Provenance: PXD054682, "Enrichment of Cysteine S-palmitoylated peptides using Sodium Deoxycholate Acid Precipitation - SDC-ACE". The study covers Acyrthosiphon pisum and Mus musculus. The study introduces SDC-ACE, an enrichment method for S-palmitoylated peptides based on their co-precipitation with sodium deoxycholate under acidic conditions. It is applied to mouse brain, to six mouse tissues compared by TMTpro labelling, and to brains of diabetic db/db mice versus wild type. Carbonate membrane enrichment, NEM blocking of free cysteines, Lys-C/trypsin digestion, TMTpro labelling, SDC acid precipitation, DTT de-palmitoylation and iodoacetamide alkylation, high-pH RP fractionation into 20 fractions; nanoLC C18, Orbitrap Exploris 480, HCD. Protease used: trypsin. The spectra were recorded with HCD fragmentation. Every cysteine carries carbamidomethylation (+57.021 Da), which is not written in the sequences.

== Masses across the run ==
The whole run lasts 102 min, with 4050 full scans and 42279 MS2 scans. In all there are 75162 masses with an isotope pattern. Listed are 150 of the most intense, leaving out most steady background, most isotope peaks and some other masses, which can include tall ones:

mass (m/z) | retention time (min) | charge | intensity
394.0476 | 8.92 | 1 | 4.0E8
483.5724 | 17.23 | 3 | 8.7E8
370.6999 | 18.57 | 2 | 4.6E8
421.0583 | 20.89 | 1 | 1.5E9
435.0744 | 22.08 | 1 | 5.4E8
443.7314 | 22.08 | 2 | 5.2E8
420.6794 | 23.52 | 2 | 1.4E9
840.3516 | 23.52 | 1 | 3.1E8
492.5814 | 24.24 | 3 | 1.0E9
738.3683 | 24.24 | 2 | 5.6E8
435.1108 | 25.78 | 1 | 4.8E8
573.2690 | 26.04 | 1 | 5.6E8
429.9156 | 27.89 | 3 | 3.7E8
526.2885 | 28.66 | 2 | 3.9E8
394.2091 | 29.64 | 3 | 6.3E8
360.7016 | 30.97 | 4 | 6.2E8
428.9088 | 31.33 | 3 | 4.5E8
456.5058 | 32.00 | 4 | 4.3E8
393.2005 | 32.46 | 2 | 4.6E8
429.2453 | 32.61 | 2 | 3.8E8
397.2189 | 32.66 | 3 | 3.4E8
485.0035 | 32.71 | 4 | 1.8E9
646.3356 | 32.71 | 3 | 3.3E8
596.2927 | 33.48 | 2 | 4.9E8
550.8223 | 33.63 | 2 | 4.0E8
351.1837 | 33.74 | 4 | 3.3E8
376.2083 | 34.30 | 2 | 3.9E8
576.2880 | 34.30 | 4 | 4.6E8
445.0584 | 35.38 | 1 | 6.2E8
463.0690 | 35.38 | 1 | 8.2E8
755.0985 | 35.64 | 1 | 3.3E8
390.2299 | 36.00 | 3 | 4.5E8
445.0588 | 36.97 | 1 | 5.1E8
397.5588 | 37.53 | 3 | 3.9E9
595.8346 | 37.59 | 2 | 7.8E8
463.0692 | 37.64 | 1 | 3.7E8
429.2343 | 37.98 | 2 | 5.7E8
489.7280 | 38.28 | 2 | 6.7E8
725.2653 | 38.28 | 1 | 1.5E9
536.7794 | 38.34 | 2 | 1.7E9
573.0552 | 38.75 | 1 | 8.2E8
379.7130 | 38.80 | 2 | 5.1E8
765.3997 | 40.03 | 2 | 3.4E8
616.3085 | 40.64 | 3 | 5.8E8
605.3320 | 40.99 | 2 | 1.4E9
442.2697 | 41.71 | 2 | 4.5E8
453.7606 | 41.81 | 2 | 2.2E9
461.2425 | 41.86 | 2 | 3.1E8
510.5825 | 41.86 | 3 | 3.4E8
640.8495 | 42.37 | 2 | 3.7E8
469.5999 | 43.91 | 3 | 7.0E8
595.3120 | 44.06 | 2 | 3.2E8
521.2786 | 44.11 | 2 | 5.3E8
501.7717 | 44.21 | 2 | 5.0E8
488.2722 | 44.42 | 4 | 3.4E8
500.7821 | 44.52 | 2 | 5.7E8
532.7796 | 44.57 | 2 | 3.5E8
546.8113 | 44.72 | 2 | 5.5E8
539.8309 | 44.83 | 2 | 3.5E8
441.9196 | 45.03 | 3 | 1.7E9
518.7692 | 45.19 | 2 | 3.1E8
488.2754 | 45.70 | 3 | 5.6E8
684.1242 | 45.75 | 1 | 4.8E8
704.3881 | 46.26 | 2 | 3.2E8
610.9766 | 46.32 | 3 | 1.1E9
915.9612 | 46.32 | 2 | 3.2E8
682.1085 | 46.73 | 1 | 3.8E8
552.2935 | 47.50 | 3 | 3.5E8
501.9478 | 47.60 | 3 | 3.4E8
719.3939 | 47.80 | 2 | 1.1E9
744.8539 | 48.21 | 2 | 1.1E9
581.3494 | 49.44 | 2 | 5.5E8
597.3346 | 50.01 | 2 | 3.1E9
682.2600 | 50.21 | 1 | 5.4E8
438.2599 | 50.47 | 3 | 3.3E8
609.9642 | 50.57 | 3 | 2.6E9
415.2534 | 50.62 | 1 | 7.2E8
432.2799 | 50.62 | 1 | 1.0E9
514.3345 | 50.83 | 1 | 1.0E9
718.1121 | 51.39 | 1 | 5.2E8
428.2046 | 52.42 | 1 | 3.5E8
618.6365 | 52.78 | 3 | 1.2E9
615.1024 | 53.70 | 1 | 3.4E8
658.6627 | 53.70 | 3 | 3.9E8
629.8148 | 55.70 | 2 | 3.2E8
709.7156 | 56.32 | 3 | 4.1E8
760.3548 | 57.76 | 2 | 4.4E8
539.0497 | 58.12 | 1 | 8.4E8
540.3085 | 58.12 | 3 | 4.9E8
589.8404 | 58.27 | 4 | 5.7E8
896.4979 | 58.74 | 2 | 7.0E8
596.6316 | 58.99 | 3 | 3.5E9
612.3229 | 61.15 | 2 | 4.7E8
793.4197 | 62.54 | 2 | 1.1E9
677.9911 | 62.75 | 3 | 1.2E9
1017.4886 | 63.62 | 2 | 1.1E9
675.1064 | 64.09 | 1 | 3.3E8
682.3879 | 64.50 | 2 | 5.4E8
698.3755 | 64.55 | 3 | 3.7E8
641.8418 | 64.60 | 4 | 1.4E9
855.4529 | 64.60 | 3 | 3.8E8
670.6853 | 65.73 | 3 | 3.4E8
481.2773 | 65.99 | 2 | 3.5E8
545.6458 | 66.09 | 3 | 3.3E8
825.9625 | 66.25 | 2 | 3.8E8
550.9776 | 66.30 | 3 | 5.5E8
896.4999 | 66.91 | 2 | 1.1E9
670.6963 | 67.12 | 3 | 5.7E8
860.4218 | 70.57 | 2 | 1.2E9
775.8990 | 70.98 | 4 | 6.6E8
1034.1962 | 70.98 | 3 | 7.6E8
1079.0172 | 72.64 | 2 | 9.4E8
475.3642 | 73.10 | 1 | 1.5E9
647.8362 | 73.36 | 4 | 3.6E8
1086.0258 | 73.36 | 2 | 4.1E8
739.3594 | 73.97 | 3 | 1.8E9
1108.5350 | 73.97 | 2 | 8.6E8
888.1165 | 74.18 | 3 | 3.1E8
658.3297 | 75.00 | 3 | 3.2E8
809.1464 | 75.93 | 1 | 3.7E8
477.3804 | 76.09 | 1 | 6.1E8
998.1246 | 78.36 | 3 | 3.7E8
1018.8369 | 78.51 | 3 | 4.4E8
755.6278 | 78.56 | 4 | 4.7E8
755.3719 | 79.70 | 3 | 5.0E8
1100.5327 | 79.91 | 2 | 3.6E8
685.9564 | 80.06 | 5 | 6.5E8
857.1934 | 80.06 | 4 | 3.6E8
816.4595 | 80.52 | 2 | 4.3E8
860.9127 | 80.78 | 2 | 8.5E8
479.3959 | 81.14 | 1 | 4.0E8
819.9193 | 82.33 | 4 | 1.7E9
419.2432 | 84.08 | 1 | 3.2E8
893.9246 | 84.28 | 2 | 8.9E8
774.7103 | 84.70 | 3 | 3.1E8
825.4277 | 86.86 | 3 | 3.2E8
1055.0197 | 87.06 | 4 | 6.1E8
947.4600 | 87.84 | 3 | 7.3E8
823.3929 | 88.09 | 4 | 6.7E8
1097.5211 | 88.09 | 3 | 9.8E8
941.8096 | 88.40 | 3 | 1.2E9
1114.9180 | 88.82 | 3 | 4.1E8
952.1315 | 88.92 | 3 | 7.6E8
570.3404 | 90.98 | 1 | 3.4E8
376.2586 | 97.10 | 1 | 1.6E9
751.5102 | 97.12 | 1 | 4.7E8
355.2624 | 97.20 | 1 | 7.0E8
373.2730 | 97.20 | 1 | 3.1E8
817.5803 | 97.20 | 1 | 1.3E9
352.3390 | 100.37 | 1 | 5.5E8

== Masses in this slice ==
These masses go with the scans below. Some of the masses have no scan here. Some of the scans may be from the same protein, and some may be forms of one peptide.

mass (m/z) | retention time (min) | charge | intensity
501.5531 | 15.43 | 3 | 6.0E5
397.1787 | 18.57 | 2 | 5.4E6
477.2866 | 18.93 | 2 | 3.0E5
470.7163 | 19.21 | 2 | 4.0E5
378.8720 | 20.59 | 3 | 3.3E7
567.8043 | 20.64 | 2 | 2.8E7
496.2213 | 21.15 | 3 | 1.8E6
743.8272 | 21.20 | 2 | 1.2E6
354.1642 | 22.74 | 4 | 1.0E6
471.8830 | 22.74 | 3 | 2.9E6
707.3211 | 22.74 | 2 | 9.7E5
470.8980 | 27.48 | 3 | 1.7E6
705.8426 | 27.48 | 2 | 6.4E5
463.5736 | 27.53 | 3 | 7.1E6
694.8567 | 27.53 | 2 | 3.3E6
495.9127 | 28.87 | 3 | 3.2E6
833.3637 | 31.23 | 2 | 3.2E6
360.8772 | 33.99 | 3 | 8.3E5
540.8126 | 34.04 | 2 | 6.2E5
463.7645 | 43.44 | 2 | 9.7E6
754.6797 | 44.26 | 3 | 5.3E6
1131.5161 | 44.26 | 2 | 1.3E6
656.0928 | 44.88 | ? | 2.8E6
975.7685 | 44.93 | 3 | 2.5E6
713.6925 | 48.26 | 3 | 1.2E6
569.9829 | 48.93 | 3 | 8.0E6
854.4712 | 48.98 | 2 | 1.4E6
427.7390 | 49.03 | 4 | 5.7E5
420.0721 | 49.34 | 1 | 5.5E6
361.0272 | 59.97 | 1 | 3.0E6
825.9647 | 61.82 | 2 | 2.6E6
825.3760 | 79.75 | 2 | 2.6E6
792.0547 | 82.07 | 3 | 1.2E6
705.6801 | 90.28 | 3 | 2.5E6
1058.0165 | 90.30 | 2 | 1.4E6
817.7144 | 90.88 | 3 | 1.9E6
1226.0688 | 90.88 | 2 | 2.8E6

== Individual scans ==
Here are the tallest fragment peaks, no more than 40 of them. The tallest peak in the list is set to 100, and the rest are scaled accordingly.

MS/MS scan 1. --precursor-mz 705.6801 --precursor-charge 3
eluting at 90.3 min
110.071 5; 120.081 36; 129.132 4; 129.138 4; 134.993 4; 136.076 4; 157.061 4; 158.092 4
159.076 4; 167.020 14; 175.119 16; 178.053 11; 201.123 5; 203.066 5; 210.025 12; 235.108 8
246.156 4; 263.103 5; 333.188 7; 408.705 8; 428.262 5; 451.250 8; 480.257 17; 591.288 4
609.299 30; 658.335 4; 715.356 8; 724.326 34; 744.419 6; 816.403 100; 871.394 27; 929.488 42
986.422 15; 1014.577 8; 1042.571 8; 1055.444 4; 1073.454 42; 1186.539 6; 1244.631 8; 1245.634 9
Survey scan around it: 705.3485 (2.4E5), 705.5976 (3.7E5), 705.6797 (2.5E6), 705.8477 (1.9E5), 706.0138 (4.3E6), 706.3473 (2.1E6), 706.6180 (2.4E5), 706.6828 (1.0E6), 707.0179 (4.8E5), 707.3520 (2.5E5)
Match: TGLRICDLLSDFDEFSAR
Confidence: 99%
Other candidates: nothing close
Source protein: Adenylosuccinate synthetase isozyme 1 (Adss1, P28650)
Annotated peaks: {"816.403": "b7", "1073.454": "y9", "929.488": "b8", "120.081": "immonium F", "724.326": "y6", "609.299": "y5", "871.394": "y7", "480.257": "y4", "175.119": "y1", "986.422": "y8", "1245.634": "b11 M+1", "1014.577": "a9", "1244.631": "b11", "408.705": "b7++", "235.108": "int FS", "1042.571": "b9", "333.188": "y3", "1186.539": "y10", "428.262": "b4", "203.066": "int SD", "263.103": "int DF", "201.123": "int LS", "159.076": "b2", "1055.444": "y9-H2O", "591.288": "y5-H2O", "158.092": "y1-NH3", "246.156": "y2"}

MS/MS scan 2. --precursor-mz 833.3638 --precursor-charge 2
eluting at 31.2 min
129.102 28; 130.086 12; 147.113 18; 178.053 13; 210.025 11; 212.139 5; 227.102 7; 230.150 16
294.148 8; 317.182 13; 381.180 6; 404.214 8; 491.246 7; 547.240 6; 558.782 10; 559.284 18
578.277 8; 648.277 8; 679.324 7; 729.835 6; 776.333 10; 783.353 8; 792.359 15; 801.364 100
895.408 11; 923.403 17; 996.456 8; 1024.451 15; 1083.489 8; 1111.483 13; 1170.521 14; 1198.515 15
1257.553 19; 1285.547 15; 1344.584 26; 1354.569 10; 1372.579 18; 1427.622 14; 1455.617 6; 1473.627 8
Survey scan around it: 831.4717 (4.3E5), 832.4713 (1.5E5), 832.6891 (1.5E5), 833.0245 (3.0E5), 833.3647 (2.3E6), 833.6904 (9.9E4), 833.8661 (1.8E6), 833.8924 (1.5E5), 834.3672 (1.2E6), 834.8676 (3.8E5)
Match: (ac)-TTCSRQFTSSSSM(ox)K
Confidence: 99%
Other candidates: nothing close
Source protein: Keratin, type I cytoskeletal 16 (KRT16, P08779, Homo sapiens) (or a close relative), a common contaminant
Annotated peaks: {"801.364": "precursor-CH4SO++", "129.102": "y1-H2O", "1344.584": "a12", "1257.553": "a11", "147.113": "y1", "1372.579": "b12", "923.403": "b7", "230.150": "y2-CH4SO", "1285.547": "b11", "1198.515": "b10", "1024.451": "b8", "1170.521": "a10", "1111.483": "b9", "317.182": "y3-CH4SO", "130.086": "y1-NH3", "895.408": "a7", "1354.569": "b12-H2O", "776.333": "b6", "578.277": "y6-CH4SO", "294.148": "y2", "1083.489": "a9", "996.456": "a8", "648.277": "b5", "404.214": "y4-CH4SO", "679.324": "y7-CH4SO", "491.246": "y5-CH4SO", "227.102": "b2-H2O", "1455.617": "b13-CH4SO", "381.180": "y3", "547.240": "b9-H2O++"}

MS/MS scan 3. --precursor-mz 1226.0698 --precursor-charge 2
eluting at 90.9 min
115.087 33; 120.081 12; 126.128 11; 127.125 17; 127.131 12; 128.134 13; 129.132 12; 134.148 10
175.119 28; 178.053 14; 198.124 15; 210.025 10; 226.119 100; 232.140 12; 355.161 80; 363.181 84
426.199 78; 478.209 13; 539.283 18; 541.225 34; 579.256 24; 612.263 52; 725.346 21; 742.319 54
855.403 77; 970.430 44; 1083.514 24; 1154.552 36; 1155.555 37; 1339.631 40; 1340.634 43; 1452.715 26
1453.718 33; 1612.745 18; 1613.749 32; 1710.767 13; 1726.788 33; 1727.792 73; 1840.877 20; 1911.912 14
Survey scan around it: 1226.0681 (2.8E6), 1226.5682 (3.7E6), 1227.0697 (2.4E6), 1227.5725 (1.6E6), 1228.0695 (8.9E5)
Match: ADPQEAINCLNAAIDIYTDMGR
Confidence: 99%
Other candidates: nothing close
Source protein: Beta-soluble NSF attachment protein (Napb, P28663)
Annotated peaks: {"226.119": "int PQ", "363.181": "y3", "355.161": "int PQE", "426.199": "int PQEA", "855.403": "y7", "742.319": "y6", "612.263": "b6", "970.430": "y8", "1340.634": "y12 M+1", "1339.631": "y12", "1155.555": "y10 M+1", "1154.552": "y10", "541.225": "b5", "1453.718": "y13 M+1", "1726.788": "y15", "1613.749": "y14 M+1", "175.119": "y1", "1452.715": "y13", "1083.514": "y9", "579.256": "y5", "725.346": "b7", "539.283": "int PQEAI", "1612.745": "y14", "198.124": "int PQ-CO", "478.209": "y4", "232.140": "y2"}

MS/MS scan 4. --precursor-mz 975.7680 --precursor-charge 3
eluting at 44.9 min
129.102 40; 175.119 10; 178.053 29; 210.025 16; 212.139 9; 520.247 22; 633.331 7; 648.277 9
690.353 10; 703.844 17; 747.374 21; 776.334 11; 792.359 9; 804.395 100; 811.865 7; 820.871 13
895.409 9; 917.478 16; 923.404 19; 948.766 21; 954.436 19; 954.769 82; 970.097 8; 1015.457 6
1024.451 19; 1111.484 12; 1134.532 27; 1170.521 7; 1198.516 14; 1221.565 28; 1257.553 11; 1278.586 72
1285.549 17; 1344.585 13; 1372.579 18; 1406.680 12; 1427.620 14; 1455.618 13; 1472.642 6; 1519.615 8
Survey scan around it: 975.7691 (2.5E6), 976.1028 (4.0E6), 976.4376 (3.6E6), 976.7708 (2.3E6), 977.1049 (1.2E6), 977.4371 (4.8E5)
Relative to scan 2, this peptide measures about 1259.57 Da heavier. The peaks in common include scan 2's b5, b6, b7, b8, b9, b10, b11 and b12. Moved by the same mass: scan 2's y1 to 1406.680 (y16 here).
Match: (ac)-TTCSRQFTSSSSM(ox)KGSCGIGGGIGGGSSR
Confidence: 99%
Other candidates: nothing close
Source protein: Keratin, type I cytoskeletal 16 (KRT16, P08779, Homo sapiens) (or a close relative), a common contaminant
Annotated peaks: {"804.395": "y10", "1278.586": "y15", "1221.565": "y14", "1134.532": "y13", "520.247": "y6", "747.374": "y9", "954.436": "precursor-CH4SO+++", "1024.451": "b8", "923.404": "b7", "1372.579": "b12", "1285.549": "b11", "703.844": "y16++", "917.478": "y11", "1198.516": "b10", "1455.618": "b13-CH4SO", "820.871": "y18++", "1344.585": "a12", "1406.680": "y16", "1111.484": "b9", "776.334": "b6", "1257.553": "a11", "690.353": "y8", "175.119": "y1", "648.277": "b5", "895.409": "a7", "1519.615": "b13", "970.097": "precursor-NH3+++", "811.865": "y18-H2O++", "1170.521": "a10", "633.331": "y7"}

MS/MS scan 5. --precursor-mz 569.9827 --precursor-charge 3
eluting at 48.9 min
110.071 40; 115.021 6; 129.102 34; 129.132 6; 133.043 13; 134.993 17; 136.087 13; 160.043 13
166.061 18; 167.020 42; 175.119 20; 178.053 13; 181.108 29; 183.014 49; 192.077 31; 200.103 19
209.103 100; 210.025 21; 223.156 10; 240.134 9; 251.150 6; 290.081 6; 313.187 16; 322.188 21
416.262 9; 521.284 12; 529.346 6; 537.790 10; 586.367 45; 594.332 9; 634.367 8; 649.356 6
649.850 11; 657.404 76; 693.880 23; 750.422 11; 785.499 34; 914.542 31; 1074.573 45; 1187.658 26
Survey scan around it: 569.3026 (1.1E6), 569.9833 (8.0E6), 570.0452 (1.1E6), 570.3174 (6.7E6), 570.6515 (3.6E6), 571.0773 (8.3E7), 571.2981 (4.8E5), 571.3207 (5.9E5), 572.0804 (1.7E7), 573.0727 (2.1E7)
Match: AHIAQLCEKAGLLQR
Confidence: 99%
Other candidates: nothing close
Source protein: Clathrin heavy chain 1 (Cltc, Q68FD5)
Annotated peaks: {"209.103": "b2", "657.404": "y6", "1074.573": "y9", "586.367": "y5", "110.071": "immonium H", "785.499": "y7", "914.542": "y8", "181.108": "a2", "1187.658": "y10", "693.880": "y12++", "322.188": "b3", "175.119": "y1", "200.103": "int AQ", "313.187": "int IAQ", "133.043": "immonium C(cam)", "521.284": "b5", "649.850": "y11-NH3++", "750.422": "y13++", "223.156": "int HI-CO", "537.790": "y9++", "594.332": "y10++", "416.262": "y3", "634.367": "b6", "251.150": "int HI", "649.356": "y11-H2O++", "290.081": "int CE", "529.346": "y4"}

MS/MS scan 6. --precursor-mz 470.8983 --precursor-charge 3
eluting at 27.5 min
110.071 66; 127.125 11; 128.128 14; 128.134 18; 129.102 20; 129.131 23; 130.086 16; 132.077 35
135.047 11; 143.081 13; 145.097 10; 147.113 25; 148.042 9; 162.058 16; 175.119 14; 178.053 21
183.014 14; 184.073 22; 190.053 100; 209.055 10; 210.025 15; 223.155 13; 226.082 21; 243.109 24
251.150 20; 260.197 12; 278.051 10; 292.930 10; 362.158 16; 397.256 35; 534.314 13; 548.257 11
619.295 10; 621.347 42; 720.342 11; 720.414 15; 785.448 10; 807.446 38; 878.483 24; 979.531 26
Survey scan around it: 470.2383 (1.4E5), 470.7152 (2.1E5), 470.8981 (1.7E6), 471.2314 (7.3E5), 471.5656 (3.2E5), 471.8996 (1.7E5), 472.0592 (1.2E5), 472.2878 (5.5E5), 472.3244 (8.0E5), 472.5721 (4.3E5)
Match: (ac)-M(ox)NQTASVSHHIK
Confidence: 99%
Other candidates: nothing close
Source protein: Dipeptidylpeptidase 10 (Dpp10, A0A5F8MPK1)
Annotated peaks: {"190.053": "b1", "110.071": "immonium H", "621.347": "y5", "807.446": "y7", "397.256": "y3", "979.531": "y9", "147.113": "y1", "878.483": "y8", "243.109": "int NQ", "251.150": "int HI", "129.102": "y1-H2O", "130.086": "y1-NH3", "362.158": "int SHH", "162.058": "a1", "720.414": "y6", "534.314": "y4", "223.155": "int HI-CO", "260.197": "y2"}

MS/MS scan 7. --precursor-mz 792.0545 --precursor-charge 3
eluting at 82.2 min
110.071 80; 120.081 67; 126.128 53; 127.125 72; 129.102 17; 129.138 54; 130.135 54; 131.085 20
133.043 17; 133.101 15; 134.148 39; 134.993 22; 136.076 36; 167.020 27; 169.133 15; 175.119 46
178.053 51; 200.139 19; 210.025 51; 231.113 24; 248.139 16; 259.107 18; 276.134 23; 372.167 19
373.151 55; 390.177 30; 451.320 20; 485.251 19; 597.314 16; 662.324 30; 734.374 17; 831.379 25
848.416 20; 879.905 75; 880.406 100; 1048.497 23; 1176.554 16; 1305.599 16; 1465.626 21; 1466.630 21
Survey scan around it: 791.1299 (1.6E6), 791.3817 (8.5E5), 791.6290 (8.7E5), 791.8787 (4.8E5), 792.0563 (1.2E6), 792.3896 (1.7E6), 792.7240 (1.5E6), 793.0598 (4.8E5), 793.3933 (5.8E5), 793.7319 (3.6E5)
Match: QFNLIPPVCEQAENHFFQR
Confidence: 99%
Other candidates: nothing close
Source protein: Voltage-gated potassium channel subunit beta-3 (Kcnab3, P97382)
Annotated peaks: {"880.406": "y14++ M+1", "110.071": "immonium H", "879.905": "y14++", "120.081": "immonium F", "373.151": "b3-NH3", "175.119": "y1", "390.177": "b3", "662.324": "y16+++", "831.379": "y13++", "276.134": "b2", "1048.497": "y8", "1466.630": "y11 M+1", "1465.626": "y11", "848.416": "y6", "372.167": "b3-H2O", "485.251": "b4-H2O", "259.107": "b2-NH3", "133.043": "immonium C(cam)", "734.374": "y5", "1176.554": "y9", "597.314": "y4", "1305.599": "y10", "248.139": "a2"}

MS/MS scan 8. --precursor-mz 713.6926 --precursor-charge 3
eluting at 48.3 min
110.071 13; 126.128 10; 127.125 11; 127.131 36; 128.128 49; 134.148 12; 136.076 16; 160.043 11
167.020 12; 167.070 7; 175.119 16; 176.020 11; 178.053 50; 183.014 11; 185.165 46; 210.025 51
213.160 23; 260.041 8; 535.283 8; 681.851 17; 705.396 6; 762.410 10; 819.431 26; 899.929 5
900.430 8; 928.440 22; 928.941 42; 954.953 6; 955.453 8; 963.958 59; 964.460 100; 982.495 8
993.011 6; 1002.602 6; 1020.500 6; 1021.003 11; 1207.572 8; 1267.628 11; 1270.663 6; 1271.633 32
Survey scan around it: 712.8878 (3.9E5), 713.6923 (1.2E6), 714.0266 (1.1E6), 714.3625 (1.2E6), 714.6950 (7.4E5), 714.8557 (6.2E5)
Match: VLAGGSCRAPSTYGGGLSVSSR
Confidence: 99%
Other candidates: nothing close
Source protein: Keratin, type I cytoskeletal 16 (KRT16, P08779, Homo sapiens) (or a close relative), a common contaminant
Annotated peaks: {"964.460": "y20++ M+1", "963.958": "y20++", "185.165": "a2", "928.941": "y19++ M+1", "819.431": "y9", "213.160": "b2", "928.440": "y19++", "175.119": "y1", "136.076": "immonium Y", "1021.003": "y21++ M+1", "1267.628": "y13", "762.410": "y8", "955.453": "y20-NH3++", "535.283": "y5", "982.495": "y10", "900.430": "y18++ M+1", "705.396": "y7", "954.953": "y20-H2O++", "1020.500": "y21++", "899.929": "y18++"}

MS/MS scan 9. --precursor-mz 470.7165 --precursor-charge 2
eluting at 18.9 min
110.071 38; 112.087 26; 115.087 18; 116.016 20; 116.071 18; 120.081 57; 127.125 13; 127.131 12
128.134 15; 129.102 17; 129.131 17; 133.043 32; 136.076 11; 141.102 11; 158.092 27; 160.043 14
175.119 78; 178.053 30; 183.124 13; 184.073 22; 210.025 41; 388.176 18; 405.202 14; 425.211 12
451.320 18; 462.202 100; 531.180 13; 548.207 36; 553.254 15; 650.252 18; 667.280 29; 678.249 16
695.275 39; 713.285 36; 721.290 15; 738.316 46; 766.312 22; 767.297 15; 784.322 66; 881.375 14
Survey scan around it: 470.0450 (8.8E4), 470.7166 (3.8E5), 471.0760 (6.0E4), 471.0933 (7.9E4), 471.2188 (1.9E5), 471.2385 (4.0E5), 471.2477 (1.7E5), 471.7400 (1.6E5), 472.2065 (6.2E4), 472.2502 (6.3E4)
Match: RACCFAR
Confidence: 99%
Other candidates: nothing close
Source protein: Sarcoplasmic/endoplasmic reticulum calcium ATPase 1 (Atp2a1, Q8R429)
Annotated peaks: {"462.202": "precursor-NH3++", "175.119": "y1", "784.322": "y6", "120.081": "immonium F", "738.316": "a6", "695.275": "b5", "548.207": "b4", "713.285": "y5", "133.043": "immonium C(cam)", "667.280": "a5", "158.092": "y1-NH3", "112.087": "immonium R-NH3", "766.312": "b6", "388.176": "b3", "678.249": "b5-NH3", "767.297": "y6-NH3", "553.254": "y4", "531.180": "b4-NH3"}

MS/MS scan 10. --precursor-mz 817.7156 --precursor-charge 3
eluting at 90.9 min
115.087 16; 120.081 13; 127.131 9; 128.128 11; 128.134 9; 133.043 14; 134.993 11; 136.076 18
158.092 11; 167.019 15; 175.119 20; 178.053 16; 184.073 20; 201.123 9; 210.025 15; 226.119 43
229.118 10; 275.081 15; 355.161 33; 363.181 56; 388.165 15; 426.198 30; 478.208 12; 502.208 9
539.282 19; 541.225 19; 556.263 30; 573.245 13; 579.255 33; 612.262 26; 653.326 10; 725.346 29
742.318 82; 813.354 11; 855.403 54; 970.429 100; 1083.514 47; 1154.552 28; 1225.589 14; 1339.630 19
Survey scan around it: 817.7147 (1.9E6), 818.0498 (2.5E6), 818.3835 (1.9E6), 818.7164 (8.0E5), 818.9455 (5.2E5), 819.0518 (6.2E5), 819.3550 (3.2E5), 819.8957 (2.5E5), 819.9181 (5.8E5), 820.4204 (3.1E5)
The same neutral mass as scan 3, in a different charge state and at about the same time. Recurring here: that scan's y4, y5, y6, y7, y8, y9, y10 and y12.
Match: ADPQEAINCLNAAIDIYTDMGR
Confidence: 99%
Other candidates: nothing close
Source protein: Beta-soluble NSF attachment protein (Napb, P28663)
Annotated peaks: {"970.429": "y8", "742.318": "y6", "363.181": "y3", "855.403": "y7", "1083.514": "y9", "226.119": "int PQ", "355.161": "int PQE", "579.255": "y5", "426.198": "int PQEA", "725.346": "b7", "1154.552": "y10", "612.262": "b6", "175.119": "y1", "539.282": "int PQEAI", "541.225": "b5", "1339.630": "y12", "136.076": "immonium Y", "388.165": "int INC", "275.081": "int NC", "1225.589": "y11", "133.043": "immonium C(cam)", "478.208": "y4", "158.092": "y1-NH3", "229.118": "int ID", "653.326": "int PQEAIN", "201.123": "int ID-CO", "502.208": "int NCLN"}

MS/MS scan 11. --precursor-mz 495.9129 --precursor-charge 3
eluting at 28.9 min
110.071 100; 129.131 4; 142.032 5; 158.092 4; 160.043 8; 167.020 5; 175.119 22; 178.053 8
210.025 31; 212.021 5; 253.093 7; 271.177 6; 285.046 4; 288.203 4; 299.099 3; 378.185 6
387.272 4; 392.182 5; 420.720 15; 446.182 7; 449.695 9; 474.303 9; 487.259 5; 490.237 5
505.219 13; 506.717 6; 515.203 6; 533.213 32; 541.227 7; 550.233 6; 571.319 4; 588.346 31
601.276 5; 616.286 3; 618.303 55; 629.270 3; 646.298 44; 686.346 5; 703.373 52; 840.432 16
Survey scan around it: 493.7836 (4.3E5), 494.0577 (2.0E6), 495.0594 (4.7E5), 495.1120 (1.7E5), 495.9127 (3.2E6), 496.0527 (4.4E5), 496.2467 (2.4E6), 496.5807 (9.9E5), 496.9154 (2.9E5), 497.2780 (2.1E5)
Match: RECSIHDNSVLR
Confidence: 99%
Other candidates: nothing close
Source protein: Formin-like protein 3 (Fmnl3, Q6ZPF4)
Annotated peaks: {"110.071": "immonium H", "618.303": "a5", "703.373": "y6", "646.298": "b5", "533.213": "b4", "588.346": "y5", "175.119": "y1", "840.432": "y7", "420.720": "y7++", "505.219": "a4", "449.695": "b7++", "474.303": "y4", "253.093": "int HD", "541.227": "b9-H2O++", "446.182": "b3", "506.717": "b8++", "271.177": "y2-NH3", "515.203": "b4-H2O", "550.233": "b9++", "392.182": "b6++", "686.346": "y6-NH3", "490.237": "precursor-NH3+++", "158.092": "y1-NH3", "571.319": "y5-NH3", "288.203": "y2", "387.272": "y3", "629.270": "b5-NH3"}

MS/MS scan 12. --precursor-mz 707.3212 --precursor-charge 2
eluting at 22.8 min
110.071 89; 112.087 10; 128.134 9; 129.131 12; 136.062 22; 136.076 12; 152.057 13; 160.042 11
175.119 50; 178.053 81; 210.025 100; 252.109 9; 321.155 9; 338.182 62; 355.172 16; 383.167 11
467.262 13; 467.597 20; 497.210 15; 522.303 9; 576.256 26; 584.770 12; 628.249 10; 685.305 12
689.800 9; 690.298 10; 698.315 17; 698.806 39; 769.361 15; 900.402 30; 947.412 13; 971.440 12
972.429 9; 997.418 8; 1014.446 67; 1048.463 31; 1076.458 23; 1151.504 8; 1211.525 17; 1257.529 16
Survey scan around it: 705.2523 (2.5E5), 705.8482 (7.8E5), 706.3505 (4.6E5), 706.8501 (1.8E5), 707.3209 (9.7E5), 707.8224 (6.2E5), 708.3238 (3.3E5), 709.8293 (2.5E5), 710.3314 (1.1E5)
Match: SGTHNMYREYR
Confidence: 99%
Other candidates: nothing close
Source protein: Large ribosomal subunit protein eL20 (Rpl18a, P62717)
Annotated peaks: {"110.071": "immonium H", "1014.446": "y7-NH3", "338.182": "y2", "175.119": "y1", "698.806": "precursor-NH3++", "1048.463": "a9", "900.402": "y6-NH3", "576.256": "y8-NH3++", "1076.458": "b9", "698.315": "precursor-H2O++", "355.172": "a4", "769.361": "y5-NH3", "497.210": "b5", "947.412": "b8", "136.076": "immonium Y", "584.770": "y8++", "383.167": "b4", "112.087": "immonium R-NH3", "628.249": "b6", "321.155": "y2-NH3", "252.109": "int HN", "1151.504": "y8-NH3"}

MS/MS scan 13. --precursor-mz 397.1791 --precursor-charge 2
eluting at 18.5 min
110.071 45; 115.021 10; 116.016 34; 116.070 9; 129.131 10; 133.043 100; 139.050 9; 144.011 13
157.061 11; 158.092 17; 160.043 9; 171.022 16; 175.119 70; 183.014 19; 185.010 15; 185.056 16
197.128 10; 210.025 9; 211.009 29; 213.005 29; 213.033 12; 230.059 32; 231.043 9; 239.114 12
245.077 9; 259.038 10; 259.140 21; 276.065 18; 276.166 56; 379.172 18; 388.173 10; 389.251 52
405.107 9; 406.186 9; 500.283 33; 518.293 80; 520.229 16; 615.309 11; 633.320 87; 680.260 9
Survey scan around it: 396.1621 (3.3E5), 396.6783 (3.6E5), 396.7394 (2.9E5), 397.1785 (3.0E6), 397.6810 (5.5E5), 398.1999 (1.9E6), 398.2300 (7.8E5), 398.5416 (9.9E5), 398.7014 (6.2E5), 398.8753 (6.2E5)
Match: CDGAKDK
Confidence: 25%
Other candidates: something else [75%]
Source protein: 3-hydroxy-3-methylglutaryl coenzyme A reductase (A0A8R2NJC6, Acyrthosiphon pisum), if the peptide is right
Annotated peaks: {"133.043": "a1", "633.320": "y6", "518.293": "y5", "500.283": "y5-H2O", "276.065": "b2", "615.309": "y6-H2O", "388.173": "precursor-H2O++"}

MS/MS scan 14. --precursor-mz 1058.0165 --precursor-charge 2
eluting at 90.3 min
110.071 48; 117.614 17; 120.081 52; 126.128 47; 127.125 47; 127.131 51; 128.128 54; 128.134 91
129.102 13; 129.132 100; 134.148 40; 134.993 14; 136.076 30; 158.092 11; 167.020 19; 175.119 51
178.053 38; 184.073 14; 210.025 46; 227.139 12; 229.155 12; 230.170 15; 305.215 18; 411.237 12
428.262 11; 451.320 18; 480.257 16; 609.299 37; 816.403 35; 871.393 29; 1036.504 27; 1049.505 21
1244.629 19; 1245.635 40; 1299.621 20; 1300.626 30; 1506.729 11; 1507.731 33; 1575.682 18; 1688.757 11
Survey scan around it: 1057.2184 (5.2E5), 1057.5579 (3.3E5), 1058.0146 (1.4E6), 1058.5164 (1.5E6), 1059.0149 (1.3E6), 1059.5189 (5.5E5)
Same neutral mass as scan 1, at another charge and at about the same time. Recurring here: scan 1's b4, b7, b11, y1, y4, y5 and y7.
Match: TGLRICDLLSDFDEFSAR
Confidence: 90%
Other candidates: nothing close
Source protein: Adenylosuccinate synthetase isozyme 1 (Adss1, P28650)
Annotated peaks: {"120.081": "immonium F", "175.119": "y1", "609.299": "y5", "816.403": "b7", "1300.626": "y11 M+1", "871.393": "y7", "1049.505": "precursor-NH3++", "1299.621": "y11", "1244.629": "b11", "480.257": "y4", "411.237": "b4-NH3", "158.092": "y1-NH3", "1506.729": "b13", "428.262": "b4"}

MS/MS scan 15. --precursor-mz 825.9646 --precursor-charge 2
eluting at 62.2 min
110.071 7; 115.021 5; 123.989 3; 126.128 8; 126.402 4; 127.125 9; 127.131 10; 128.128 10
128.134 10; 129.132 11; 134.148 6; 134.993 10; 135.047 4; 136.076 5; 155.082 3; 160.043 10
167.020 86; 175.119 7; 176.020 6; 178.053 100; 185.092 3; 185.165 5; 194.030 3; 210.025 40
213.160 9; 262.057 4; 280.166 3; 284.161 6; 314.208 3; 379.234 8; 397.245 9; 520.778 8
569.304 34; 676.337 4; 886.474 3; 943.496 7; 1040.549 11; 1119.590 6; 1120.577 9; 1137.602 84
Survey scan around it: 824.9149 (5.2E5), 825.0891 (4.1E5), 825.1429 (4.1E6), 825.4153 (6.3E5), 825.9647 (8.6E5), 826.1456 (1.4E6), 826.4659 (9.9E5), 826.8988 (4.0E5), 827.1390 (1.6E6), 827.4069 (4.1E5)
Match: VLTTVPPGPLGATSGQR
Confidence: 99%
Other candidates: nothing close
Source protein: FERM domain containing 5 (Frmd5, A0A1D5RLQ6)
Annotated peaks: {"1137.602": "y12", "569.304": "y12++", "1040.549": "y11", "213.160": "b2", "397.245": "b4-H2O", "1120.577": "y12-NH3", "520.778": "y11++", "175.119": "y1", "943.496": "y10", "1119.590": "y12-H2O", "185.165": "a2", "676.337": "y7", "886.474": "y9", "314.208": "b3"}

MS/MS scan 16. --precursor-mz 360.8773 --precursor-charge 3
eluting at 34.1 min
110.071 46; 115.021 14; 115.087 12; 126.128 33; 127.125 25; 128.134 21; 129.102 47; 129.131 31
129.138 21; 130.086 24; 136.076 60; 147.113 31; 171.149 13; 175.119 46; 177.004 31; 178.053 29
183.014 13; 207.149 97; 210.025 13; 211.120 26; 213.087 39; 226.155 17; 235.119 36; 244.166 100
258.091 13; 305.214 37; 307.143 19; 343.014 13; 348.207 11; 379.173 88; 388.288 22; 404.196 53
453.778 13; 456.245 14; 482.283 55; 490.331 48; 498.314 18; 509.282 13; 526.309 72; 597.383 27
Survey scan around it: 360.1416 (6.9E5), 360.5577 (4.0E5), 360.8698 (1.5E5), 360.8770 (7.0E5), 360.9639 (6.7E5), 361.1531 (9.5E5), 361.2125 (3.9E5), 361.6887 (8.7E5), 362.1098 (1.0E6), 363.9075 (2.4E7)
Match: QRLAGVPDPK
Confidence: 90%
Other candidates: nothing close
Source protein: Glycerol-3-phosphate phosphatase (Pgp, Q8CHP8)
Annotated peaks: {"244.166": "y2", "526.309": "b5", "129.102": "y1-H2O", "147.113": "y1", "130.086": "y1-NH3", "498.314": "a5", "226.155": "y2-H2O", "456.245": "y4", "509.282": "b5-NH3"}

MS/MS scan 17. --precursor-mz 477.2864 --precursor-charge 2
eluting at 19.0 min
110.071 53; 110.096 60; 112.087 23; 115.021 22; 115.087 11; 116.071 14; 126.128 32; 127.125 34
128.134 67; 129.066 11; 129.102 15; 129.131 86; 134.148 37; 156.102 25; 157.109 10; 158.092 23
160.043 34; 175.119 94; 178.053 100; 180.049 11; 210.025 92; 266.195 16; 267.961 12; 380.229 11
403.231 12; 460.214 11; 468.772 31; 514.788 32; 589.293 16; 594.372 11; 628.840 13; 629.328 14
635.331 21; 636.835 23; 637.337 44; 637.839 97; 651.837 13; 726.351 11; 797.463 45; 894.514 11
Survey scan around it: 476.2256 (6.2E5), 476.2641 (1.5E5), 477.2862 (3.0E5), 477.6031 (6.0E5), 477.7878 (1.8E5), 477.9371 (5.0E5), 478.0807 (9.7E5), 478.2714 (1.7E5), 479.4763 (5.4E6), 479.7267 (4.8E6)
Match: RPVLQQGR
Confidence: 70%
Other candidates: something else [30%]
Source protein: Clathrin heavy chain 1 (Cltc, Q68FD5), if the peptide is right
Annotated peaks: {"175.119": "y1", "797.463": "y7", "468.772": "precursor-NH3++", "112.087": "immonium R-NH3", "158.092": "y1-NH3", "594.372": "b5", "157.109": "y1-H2O"}

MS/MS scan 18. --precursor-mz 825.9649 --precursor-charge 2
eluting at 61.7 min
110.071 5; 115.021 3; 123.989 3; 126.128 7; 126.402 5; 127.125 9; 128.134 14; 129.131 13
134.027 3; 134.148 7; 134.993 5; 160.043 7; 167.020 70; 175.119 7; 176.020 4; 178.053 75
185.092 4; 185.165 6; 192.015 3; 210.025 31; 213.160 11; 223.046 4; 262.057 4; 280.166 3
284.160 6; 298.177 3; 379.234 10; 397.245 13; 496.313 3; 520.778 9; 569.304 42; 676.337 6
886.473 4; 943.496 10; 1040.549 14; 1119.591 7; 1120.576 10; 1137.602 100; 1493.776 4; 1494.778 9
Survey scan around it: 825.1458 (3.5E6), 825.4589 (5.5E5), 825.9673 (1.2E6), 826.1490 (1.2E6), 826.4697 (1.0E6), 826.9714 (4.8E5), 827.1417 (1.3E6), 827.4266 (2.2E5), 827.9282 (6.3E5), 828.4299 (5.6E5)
Same precursor as scan 15. Shared peaks include scan 15's y1, y7, y9, y10, y11, y11++, y12 and y12++.
Match: VLTTVPPGPLGATSGQR
Confidence: 90%
Other candidates: nothing close
Source protein: FERM domain containing 5 (Frmd5, A0A1D5RLQ6)
Annotated peaks: {"1137.602": "y12", "569.304": "y12++", "1040.549": "y11", "397.245": "b4-H2O", "213.160": "b2", "1120.576": "y12-NH3", "943.496": "y10", "520.778": "y11++", "175.119": "y1", "1119.591": "y12-H2O", "185.165": "a2", "676.337": "y7", "886.473": "y9", "280.166": "int TVP-H2O", "298.177": "int TVP", "496.313": "b5-H2O"}

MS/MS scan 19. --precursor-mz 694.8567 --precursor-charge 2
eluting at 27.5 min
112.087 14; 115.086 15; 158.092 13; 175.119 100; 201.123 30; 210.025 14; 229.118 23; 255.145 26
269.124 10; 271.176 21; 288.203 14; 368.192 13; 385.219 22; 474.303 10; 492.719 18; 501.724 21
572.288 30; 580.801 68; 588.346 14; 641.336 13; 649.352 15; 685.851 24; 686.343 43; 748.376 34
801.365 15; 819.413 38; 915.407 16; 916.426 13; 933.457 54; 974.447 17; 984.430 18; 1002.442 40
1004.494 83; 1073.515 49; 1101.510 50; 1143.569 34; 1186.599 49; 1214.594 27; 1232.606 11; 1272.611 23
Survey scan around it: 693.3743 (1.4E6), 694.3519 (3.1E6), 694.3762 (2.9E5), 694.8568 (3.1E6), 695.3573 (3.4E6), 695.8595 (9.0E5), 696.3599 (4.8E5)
Match: VERANACNSVIR
Confidence: 99%
Other candidates: nothing close
Source protein: Sarcoplasmic/endoplasmic reticulum calcium ATPase 1 (Atp2a1, Q8R429)
Annotated peaks: {"175.119": "y1", "1004.494": "y9", "580.801": "y10++", "933.457": "y8", "1101.510": "b10", "1186.599": "a11", "1073.515": "a10", "686.343": "precursor-NH3++", "1002.442": "b9", "819.413": "y7", "1143.569": "y10-NH3", "748.376": "y6", "572.288": "y10-NH3++", "201.123": "a2", "1214.594": "b11", "685.851": "precursor-H2O++", "229.118": "b2", "1272.611": "y11-NH3", "385.219": "b3", "271.176": "y2-NH3", "501.724": "b9++", "984.430": "b9-H2O", "492.719": "b9-H2O++", "974.447": "a9", "915.407": "b8", "801.365": "b7", "588.346": "y5", "288.203": "y2", "112.087": "immonium R-NH3", "368.192": "b3-NH3", "641.336": "b6", "158.092": "y1-NH3", "916.426": "y8-NH3", "474.303": "y4"}

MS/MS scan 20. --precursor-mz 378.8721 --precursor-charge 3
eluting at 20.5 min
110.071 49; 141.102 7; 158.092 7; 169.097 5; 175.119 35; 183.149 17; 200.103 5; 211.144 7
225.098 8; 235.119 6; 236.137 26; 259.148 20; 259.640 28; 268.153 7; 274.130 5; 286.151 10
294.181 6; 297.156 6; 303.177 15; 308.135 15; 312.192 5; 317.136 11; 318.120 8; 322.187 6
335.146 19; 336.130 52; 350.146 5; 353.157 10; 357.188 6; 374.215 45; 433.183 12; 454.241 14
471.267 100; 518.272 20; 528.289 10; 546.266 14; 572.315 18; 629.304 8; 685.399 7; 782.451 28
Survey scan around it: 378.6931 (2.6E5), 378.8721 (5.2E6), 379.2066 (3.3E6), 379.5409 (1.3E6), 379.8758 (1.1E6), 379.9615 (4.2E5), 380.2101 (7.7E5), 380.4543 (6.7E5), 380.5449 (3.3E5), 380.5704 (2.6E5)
Match: QSHPLTPAQR
Confidence: 99%
Other candidates: nothing close
Source protein: UDP-glucuronosyltransferase 3A1 (Ugt3a1, Q3UP75)
Annotated peaks: {"471.267": "y4", "336.130": "b3-NH3", "110.071": "immonium H", "374.215": "y3", "175.119": "y1", "782.451": "y7", "236.137": "y4++", "335.146": "b3-H2O", "572.315": "y5", "183.149": "int PL-CO", "303.177": "y2", "546.266": "b5-NH3", "454.241": "y4-NH3", "433.183": "b4-NH3", "286.151": "y2-NH3", "353.157": "b3", "225.098": "int SH", "141.102": "int PA-CO", "158.092": "y1-NH3", "685.399": "y6", "211.144": "int PL", "297.156": "int PAQ", "294.181": "int PLT-H2O", "357.188": "y3-NH3", "235.119": "int HP", "169.097": "int PA", "200.103": "int AQ", "312.192": "int PLT"}

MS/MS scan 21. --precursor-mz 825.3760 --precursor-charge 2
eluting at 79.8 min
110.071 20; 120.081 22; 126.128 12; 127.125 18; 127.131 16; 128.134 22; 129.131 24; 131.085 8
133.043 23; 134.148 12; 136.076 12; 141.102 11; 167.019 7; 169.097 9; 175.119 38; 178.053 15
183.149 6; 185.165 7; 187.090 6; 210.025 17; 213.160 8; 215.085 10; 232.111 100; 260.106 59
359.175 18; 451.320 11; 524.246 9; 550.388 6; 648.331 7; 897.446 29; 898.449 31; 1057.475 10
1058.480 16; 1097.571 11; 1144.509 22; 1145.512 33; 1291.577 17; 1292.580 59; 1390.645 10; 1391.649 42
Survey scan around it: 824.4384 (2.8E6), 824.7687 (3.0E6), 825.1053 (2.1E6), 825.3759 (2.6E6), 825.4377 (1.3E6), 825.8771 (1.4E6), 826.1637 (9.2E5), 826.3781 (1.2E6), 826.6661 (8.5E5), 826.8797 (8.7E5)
Match: CVVFSCPLYSFDR
Confidence: 99%
Other candidates: nothing close
Source protein: Integrin alpha-7 (Itga7, Q61738)
Annotated peaks: {"232.111": "a2", "260.106": "b2", "175.119": "y1", "898.449": "y7 M+1", "897.446": "y7", "133.043": "a1", "120.081": "immonium F", "1144.509": "y9", "359.175": "b3", "1291.577": "y10", "136.076": "immonium Y", "1390.645": "y11", "1057.475": "y8", "524.246": "y4"}

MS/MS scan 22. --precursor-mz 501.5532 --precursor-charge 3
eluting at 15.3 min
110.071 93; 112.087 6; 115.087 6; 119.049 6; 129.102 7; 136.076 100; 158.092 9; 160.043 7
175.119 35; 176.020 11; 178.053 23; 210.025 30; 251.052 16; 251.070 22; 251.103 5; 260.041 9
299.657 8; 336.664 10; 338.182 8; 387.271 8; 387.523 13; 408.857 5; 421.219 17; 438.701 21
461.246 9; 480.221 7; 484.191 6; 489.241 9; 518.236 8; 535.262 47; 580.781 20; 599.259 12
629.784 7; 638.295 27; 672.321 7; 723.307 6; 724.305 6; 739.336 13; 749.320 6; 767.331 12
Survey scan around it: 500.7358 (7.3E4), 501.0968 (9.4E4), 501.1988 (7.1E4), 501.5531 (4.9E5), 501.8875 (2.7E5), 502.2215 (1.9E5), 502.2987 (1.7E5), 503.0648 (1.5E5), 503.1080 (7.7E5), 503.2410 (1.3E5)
Match: YDSRSGTHNM(ox)YR
Confidence: 90%
Other candidates: nothing close
Source protein: Large ribosomal subunit protein eL20 (Rpl18a, P62717)
Annotated peaks: {"136.076": "immonium Y", "110.071": "immonium H", "535.262": "y4-CH4SO", "175.119": "y1", "421.219": "y3-CH4SO", "739.336": "a7", "767.331": "b7", "599.259": "y4", "158.092": "y1-NH3", "338.182": "y2", "480.221": "precursor-CH4SO+++", "672.321": "y5-CH4SO", "749.320": "b7-H2O", "112.087": "immonium R-NH3", "408.857": "y10+++", "251.103": "a2"}

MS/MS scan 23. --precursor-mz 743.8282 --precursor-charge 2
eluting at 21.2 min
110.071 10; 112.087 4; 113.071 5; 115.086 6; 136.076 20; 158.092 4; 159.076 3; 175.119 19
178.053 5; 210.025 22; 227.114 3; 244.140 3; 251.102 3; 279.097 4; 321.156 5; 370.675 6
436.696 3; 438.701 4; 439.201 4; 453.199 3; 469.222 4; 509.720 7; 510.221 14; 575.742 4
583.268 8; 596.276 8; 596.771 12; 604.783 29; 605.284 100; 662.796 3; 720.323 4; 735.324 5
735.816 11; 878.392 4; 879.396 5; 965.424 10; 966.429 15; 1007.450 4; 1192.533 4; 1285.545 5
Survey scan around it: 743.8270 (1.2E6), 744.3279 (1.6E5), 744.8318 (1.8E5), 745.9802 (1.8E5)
Match: YDSRSGTHNMYR
Confidence: 99%
Other candidates: nothing close
Source protein: Large ribosomal subunit protein eL20 (Rpl18a, P62717)
Annotated peaks: {"604.783": "y10++", "136.076": "immonium Y", "175.119": "y1", "965.424": "y8", "110.071": "immonium H", "583.268": "y4", "509.720": "b9++", "321.156": "y2-NH3", "720.323": "y5", "279.097": "b2", "112.087": "immonium R-NH3", "878.392": "y7", "158.092": "y1-NH3", "469.222": "y3", "251.102": "a2"}

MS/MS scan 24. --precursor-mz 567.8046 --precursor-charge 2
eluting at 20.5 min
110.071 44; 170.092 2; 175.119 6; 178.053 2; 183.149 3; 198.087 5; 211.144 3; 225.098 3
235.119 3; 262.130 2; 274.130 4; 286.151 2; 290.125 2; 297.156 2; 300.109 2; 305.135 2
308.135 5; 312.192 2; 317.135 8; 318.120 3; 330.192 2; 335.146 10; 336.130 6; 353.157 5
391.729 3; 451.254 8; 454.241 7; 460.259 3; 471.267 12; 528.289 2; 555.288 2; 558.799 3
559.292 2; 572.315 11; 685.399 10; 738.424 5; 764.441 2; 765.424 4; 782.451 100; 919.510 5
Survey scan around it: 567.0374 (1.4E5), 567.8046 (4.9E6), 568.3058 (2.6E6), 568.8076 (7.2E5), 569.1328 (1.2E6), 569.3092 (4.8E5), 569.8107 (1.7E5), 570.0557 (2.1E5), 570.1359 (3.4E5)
Same neutral mass as scan 20, in a different charge state and at about the same time. The peaks in common include that scan's b3, y1, y4, y5, y6 and y7.
Match: QSHPLTPAQR
Confidence: 99%
Other candidates: nothing close
Source protein: UDP-glucuronosyltransferase 3A1 (Ugt3a1, Q3UP75)
Annotated peaks: {"782.451": "y7", "110.071": "immonium H", "471.267": "y4", "572.315": "y5", "685.399": "y6", "335.146": "b3-H2O", "451.254": "y8-H2O++", "454.241": "y4-NH3", "175.119": "y1", "336.130": "b3-NH3", "919.510": "y8", "353.157": "b3", "198.087": "b2-H2O", "765.424": "y7-NH3", "460.259": "y8++", "235.119": "int HP", "225.098": "int SH", "183.149": "int PL-CO", "391.729": "y7++", "211.144": "int PL", "558.799": "precursor-H2O++", "559.292": "precursor-NH3++", "764.441": "y7-H2O", "312.192": "int PLT", "297.156": "int PAQ", "286.151": "y2-NH3", "555.288": "y5-NH3"}

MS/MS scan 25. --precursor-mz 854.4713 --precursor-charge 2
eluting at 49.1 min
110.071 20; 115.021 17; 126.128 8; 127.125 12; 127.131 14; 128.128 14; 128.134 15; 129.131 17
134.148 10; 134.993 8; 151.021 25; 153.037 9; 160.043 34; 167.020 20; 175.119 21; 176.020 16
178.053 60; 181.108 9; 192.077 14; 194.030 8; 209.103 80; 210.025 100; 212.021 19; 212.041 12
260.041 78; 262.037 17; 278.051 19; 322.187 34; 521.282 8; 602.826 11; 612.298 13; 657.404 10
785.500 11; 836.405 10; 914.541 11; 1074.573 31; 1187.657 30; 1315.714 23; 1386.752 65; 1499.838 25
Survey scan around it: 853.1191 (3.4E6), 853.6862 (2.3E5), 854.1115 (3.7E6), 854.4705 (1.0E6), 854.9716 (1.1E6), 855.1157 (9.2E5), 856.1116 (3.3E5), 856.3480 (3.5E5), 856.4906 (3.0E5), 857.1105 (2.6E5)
The same neutral mass as scan 5, in a different charge state and at about the same time. Shared peaks include that scan's b3, b5, y1, y6, y7, y8, y9 and y10.
Match: AHIAQLCEKAGLLQR
Confidence: 99%
Other candidates: nothing close
Source protein: Clathrin heavy chain 1 (Cltc, Q68FD5)
Annotated peaks: {"209.103": "b2", "1386.752": "y12", "322.187": "b3", "1074.573": "y9", "1187.657": "y10", "1499.838": "y13", "1315.714": "y11", "175.119": "y1", "110.071": "immonium H", "914.541": "y8", "785.500": "y7", "657.404": "y6", "181.108": "a2", "521.282": "b5"}

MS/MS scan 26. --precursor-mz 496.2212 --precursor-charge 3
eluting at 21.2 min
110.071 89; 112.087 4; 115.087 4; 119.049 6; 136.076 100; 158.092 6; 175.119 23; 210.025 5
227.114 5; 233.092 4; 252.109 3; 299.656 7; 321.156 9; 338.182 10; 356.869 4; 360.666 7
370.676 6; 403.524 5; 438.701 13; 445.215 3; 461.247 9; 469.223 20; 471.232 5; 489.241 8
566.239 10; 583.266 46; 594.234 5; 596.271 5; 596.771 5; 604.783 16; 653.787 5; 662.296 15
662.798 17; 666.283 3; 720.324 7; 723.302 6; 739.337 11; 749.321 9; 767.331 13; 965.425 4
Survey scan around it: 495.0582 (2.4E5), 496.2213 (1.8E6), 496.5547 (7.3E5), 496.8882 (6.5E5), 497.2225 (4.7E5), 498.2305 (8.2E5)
The same neutral mass as scan 23, at another charge and at about the same time. The peaks in common include scan 23's y1, y3, y4, y5, y8 and y10++.
Match: YDSRSGTHNMYR
Confidence: 99%
Other candidates: nothing close
Source protein: Large ribosomal subunit protein eL20 (Rpl18a, P62717)
Annotated peaks: {"136.076": "immonium Y", "110.071": "immonium H", "583.266": "y4", "175.119": "y1", "469.223": "y3", "662.798": "y11++ M+1", "604.783": "y10++", "662.296": "y11++", "767.331": "b7", "739.337": "a7", "338.182": "y2", "566.239": "y4-NH3", "749.321": "b7-H2O", "321.156": "y2-NH3", "720.324": "y5", "360.666": "y5++", "158.092": "y1-NH3", "403.524": "y10+++", "653.787": "y11-NH3++", "596.771": "y10-NH3++ M+1", "596.271": "y10-NH3++", "112.087": "immonium R-NH3", "965.425": "y8", "252.109": "int HN", "666.283": "b6"}

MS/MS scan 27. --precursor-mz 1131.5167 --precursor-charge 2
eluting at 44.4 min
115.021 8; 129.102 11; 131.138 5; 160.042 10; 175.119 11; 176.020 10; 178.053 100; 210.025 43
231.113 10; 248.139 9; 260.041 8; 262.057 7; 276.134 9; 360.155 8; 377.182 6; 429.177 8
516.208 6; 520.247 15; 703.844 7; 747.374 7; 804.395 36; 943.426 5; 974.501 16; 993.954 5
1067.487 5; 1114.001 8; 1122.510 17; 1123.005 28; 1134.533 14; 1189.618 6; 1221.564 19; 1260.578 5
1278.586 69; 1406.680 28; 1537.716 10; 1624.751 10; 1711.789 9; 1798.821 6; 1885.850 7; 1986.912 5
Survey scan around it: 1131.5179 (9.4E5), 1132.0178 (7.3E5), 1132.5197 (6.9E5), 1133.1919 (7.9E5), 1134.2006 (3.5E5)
Relative to scan 4, this peptide measures about 663.26 Da lighter. The peaks in common include scan 4's y6, y9, y10, y13, y14, y15, y16 and y16++.
Match: QFTSSSSMKGSCGIGGGIGGGSSR
Confidence: 99%
Other candidates: nothing close
Source protein: Keratin, type I cytoskeletal 16 (KRT16, P08779, Homo sapiens) (or a close relative), a common contaminant
Annotated peaks: {"1278.586": "y15", "804.395": "y10", "1406.680": "y16", "1123.005": "precursor-NH3++", "1221.564": "y14", "1122.510": "precursor-H2O++", "974.501": "y12", "520.247": "y6", "1134.533": "y13", "175.119": "y1", "1537.716": "y17", "1624.751": "y18", "1711.789": "y19", "248.139": "a2", "276.134": "b2", "360.155": "b3-NH3", "747.374": "y9", "703.844": "y16++", "1885.850": "y21", "377.182": "b3", "1798.821": "y20", "1067.487": "y23++", "1986.912": "y22", "943.426": "y21++", "993.954": "y22++", "1260.578": "y15-H2O"}

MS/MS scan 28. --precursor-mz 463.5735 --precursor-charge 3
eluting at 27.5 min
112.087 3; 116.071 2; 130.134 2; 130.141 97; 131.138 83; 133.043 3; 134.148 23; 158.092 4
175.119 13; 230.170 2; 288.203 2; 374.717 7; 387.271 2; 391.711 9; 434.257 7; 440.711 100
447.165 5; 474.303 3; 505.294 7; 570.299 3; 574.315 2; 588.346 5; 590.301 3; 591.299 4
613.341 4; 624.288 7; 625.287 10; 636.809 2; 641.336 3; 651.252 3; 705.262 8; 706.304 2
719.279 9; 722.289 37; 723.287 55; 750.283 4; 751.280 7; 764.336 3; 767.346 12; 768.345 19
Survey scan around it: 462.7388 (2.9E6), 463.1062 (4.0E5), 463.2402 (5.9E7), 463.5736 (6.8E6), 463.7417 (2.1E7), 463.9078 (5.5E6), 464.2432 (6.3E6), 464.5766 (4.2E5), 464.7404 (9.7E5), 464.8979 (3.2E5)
Same neutral mass as scan 19, in a different charge state and at about the same time. The peaks in common include that scan's b6, y1, y2, y4 and y5.
Match: VERANACNSVIR
Confidence: 90%
Other candidates: nothing close
Source protein: Sarcoplasmic/endoplasmic reticulum calcium ATPase 1 (Atp2a1, Q8R429)
Annotated peaks: {"175.119": "y1", "588.346": "y5", "158.092": "y1-NH3", "613.341": "a6", "112.087": "immonium R-NH3", "570.299": "b5", "474.303": "y4", "133.043": "immonium C(cam)", "641.336": "b6", "288.203": "y2", "636.809": "y11-NH3++", "387.271": "y3"}

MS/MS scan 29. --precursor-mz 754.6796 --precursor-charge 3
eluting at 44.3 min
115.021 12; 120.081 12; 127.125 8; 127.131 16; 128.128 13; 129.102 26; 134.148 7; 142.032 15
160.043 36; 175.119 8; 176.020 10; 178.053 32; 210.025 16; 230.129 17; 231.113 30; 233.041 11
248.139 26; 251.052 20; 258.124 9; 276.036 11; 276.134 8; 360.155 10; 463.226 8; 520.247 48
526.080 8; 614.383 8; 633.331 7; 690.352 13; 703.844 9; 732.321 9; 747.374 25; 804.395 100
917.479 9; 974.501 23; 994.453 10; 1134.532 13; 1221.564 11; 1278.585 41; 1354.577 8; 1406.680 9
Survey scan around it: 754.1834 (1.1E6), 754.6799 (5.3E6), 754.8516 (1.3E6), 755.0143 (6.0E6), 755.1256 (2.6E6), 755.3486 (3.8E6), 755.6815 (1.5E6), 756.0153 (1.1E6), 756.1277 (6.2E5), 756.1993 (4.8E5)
The same neutral mass as scan 27, at another charge and at about the same time. Recurring here: that scan's y9, y10, y12, y13, y14, y15, y16 and y16++.
Match: QFTSSSSMKGSCGIGGGIGGGSSR
Confidence: 99%
Other candidates: nothing close
Source protein: Keratin, type I cytoskeletal 16 (KRT16, P08779, Homo sapiens) (or a close relative), a common contaminant
Annotated peaks: {"804.395": "y10", "520.247": "y6", "1278.585": "y15", "248.139": "a2", "747.374": "y9", "974.501": "y12", "1134.532": "y13", "690.352": "y8", "120.081": "immonium F", "1221.564": "y14", "360.155": "b3-NH3", "1406.680": "y16", "917.479": "y11", "703.844": "y16++", "258.124": "b2-H2O", "276.134": "b2", "463.226": "y5", "175.119": "y1", "633.331": "y7"}

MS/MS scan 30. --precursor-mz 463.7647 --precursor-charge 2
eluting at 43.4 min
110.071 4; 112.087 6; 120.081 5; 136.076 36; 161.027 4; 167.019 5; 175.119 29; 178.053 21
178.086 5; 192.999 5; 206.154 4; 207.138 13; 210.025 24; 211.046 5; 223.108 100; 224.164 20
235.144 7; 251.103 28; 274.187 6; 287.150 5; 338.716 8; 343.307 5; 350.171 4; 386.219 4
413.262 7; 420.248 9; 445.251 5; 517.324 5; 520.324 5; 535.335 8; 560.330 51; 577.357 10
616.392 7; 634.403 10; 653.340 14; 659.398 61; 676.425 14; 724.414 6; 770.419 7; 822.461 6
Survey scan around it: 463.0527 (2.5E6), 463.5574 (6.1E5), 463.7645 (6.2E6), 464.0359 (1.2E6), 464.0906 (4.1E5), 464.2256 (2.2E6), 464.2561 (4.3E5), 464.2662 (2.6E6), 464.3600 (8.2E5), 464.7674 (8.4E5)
Match: SYVFRVR
Confidence: 98%
Other candidates: nothing close
Source protein: Myomesin 2 (Myom2, Q14BI5) (or a close relative)
Annotated peaks: {"223.108": "a2", "659.398": "y5-NH3", "560.330": "y4-NH3", "136.076": "immonium Y", "175.119": "y1", "251.103": "b2", "676.425": "y5", "653.340": "b5", "577.357": "y4", "420.248": "y6++", "338.716": "y5++", "413.262": "y3-NH3", "274.187": "y2", "822.461": "y6-NH3", "112.087": "immonium R-NH3", "120.081": "immonium F", "350.171": "b3"}

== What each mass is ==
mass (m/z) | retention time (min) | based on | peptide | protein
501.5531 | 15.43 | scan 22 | YDSRSGTHNM(ox)YR | Rpl18a
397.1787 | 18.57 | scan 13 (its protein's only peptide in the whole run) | CDGAKDK (only a guess) | 3-hydroxy-3-methylglutaryl coenzyme A reductase (A0A8R2NJC6), if the peptide is right (rests on one peptide)
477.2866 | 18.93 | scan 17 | RPVLQQGR (uncertain) | Cltc, if the peptide is right
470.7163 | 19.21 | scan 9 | RACCFAR | Atp2a1
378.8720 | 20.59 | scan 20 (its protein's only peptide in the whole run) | QSHPLTPAQR | Ugt3a1 (rests on one peptide)
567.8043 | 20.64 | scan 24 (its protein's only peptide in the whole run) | QSHPLTPAQR | Ugt3a1 (rests on one peptide)
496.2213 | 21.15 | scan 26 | YDSRSGTHNMYR | Rpl18a
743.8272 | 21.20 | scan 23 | YDSRSGTHNMYR | Rpl18a
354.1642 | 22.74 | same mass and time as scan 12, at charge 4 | SGTHNMYREYR | Rpl18a
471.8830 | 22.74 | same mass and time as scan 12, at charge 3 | SGTHNMYREYR | Rpl18a
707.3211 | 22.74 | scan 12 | SGTHNMYREYR | Rpl18a
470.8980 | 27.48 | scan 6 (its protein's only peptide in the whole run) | (ac)-M(ox)NQTASVSHHIK | Dpp10 (rests on one peptide)
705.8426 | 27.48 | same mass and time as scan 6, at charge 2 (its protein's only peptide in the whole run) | (ac)-M(ox)NQTASVSHHIK | Dpp10 (rests on one peptide)
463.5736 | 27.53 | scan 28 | VERANACNSVIR | Atp2a1
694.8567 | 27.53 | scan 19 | VERANACNSVIR | Atp2a1
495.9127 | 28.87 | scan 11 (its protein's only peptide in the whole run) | RECSIHDNSVLR | Fmnl3 (rests on one peptide)
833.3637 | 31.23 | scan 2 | (ac)-TTCSRQFTSSSSM(ox)K | KRT16 of Homo sapiens (or a close relative), a contaminant
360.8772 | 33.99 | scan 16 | QRLAGVPDPK | Pgp
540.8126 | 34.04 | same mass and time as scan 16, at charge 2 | QRLAGVPDPK | Pgp
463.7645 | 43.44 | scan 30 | SYVFRVR | Myom2 (or a close relative)
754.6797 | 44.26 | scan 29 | QFTSSSSMKGSCGIGGGIGGGSSR | KRT16 of Homo sapiens (or a close relative), a contaminant
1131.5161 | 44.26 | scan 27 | QFTSSSSMKGSCGIGGGIGGGSSR | KRT16 of Homo sapiens (or a close relative), a contaminant
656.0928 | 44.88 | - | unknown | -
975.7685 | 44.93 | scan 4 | (ac)-TTCSRQFTSSSSM(ox)KGSCGIGGGIGGGSSR | KRT16 of Homo sapiens (or a close relative), a contaminant
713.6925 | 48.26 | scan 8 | VLAGGSCRAPSTYGGGLSVSSR | KRT16 of Homo sapiens (or a close relative), a contaminant
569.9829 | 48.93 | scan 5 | AHIAQLCEKAGLLQR | Cltc
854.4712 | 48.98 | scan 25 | AHIAQLCEKAGLLQR | Cltc
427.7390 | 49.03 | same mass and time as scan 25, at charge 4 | AHIAQLCEKAGLLQR | Cltc
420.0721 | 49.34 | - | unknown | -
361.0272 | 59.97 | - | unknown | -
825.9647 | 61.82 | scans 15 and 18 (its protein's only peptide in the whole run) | VLTTVPPGPLGATSGQR | Frmd5 (rests on one peptide)
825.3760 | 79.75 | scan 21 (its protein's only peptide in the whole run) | CVVFSCPLYSFDR | Itga7 (rests on one peptide)
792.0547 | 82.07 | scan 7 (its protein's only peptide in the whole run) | QFNLIPPVCEQAENHFFQR | Kcnab3 (rests on one peptide)
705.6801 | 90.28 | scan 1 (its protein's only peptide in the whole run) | TGLRICDLLSDFDEFSAR | Adss1 (rests on one peptide)
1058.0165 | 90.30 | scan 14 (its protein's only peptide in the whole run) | TGLRICDLLSDFDEFSAR | Adss1 (rests on one peptide)
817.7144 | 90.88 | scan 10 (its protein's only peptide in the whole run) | ADPQEAINCLNAAIDIYTDMGR | Napb (rests on one peptide)
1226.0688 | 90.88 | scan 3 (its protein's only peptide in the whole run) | ADPQEAINCLNAAIDIYTDMGR | Napb (rests on one peptide)

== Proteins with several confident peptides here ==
- Scans 2, 4, 8, 27 and 29: 4 peptides of Keratin, type I cytoskeletal 16 (KRT16, P08779, Homo sapiens), a common contaminant. These scans cover residues 2-30 and 34-55 of its 473 residues.
- Scans 9, 19 and 28: 2 peptides of Sarcoplasmic/endoplasmic reticulum calcium ATPase 1 (Atp2a1, Q8R429). These scans cover residues 465-476 and 672-678 of its 994 residues.
- Scans 12, 22, 23 and 26: 2 peptides of Large ribosomal subunit protein eL20 (Rpl18a, P62717). These scans cover residues 84-98 of its 176 residues.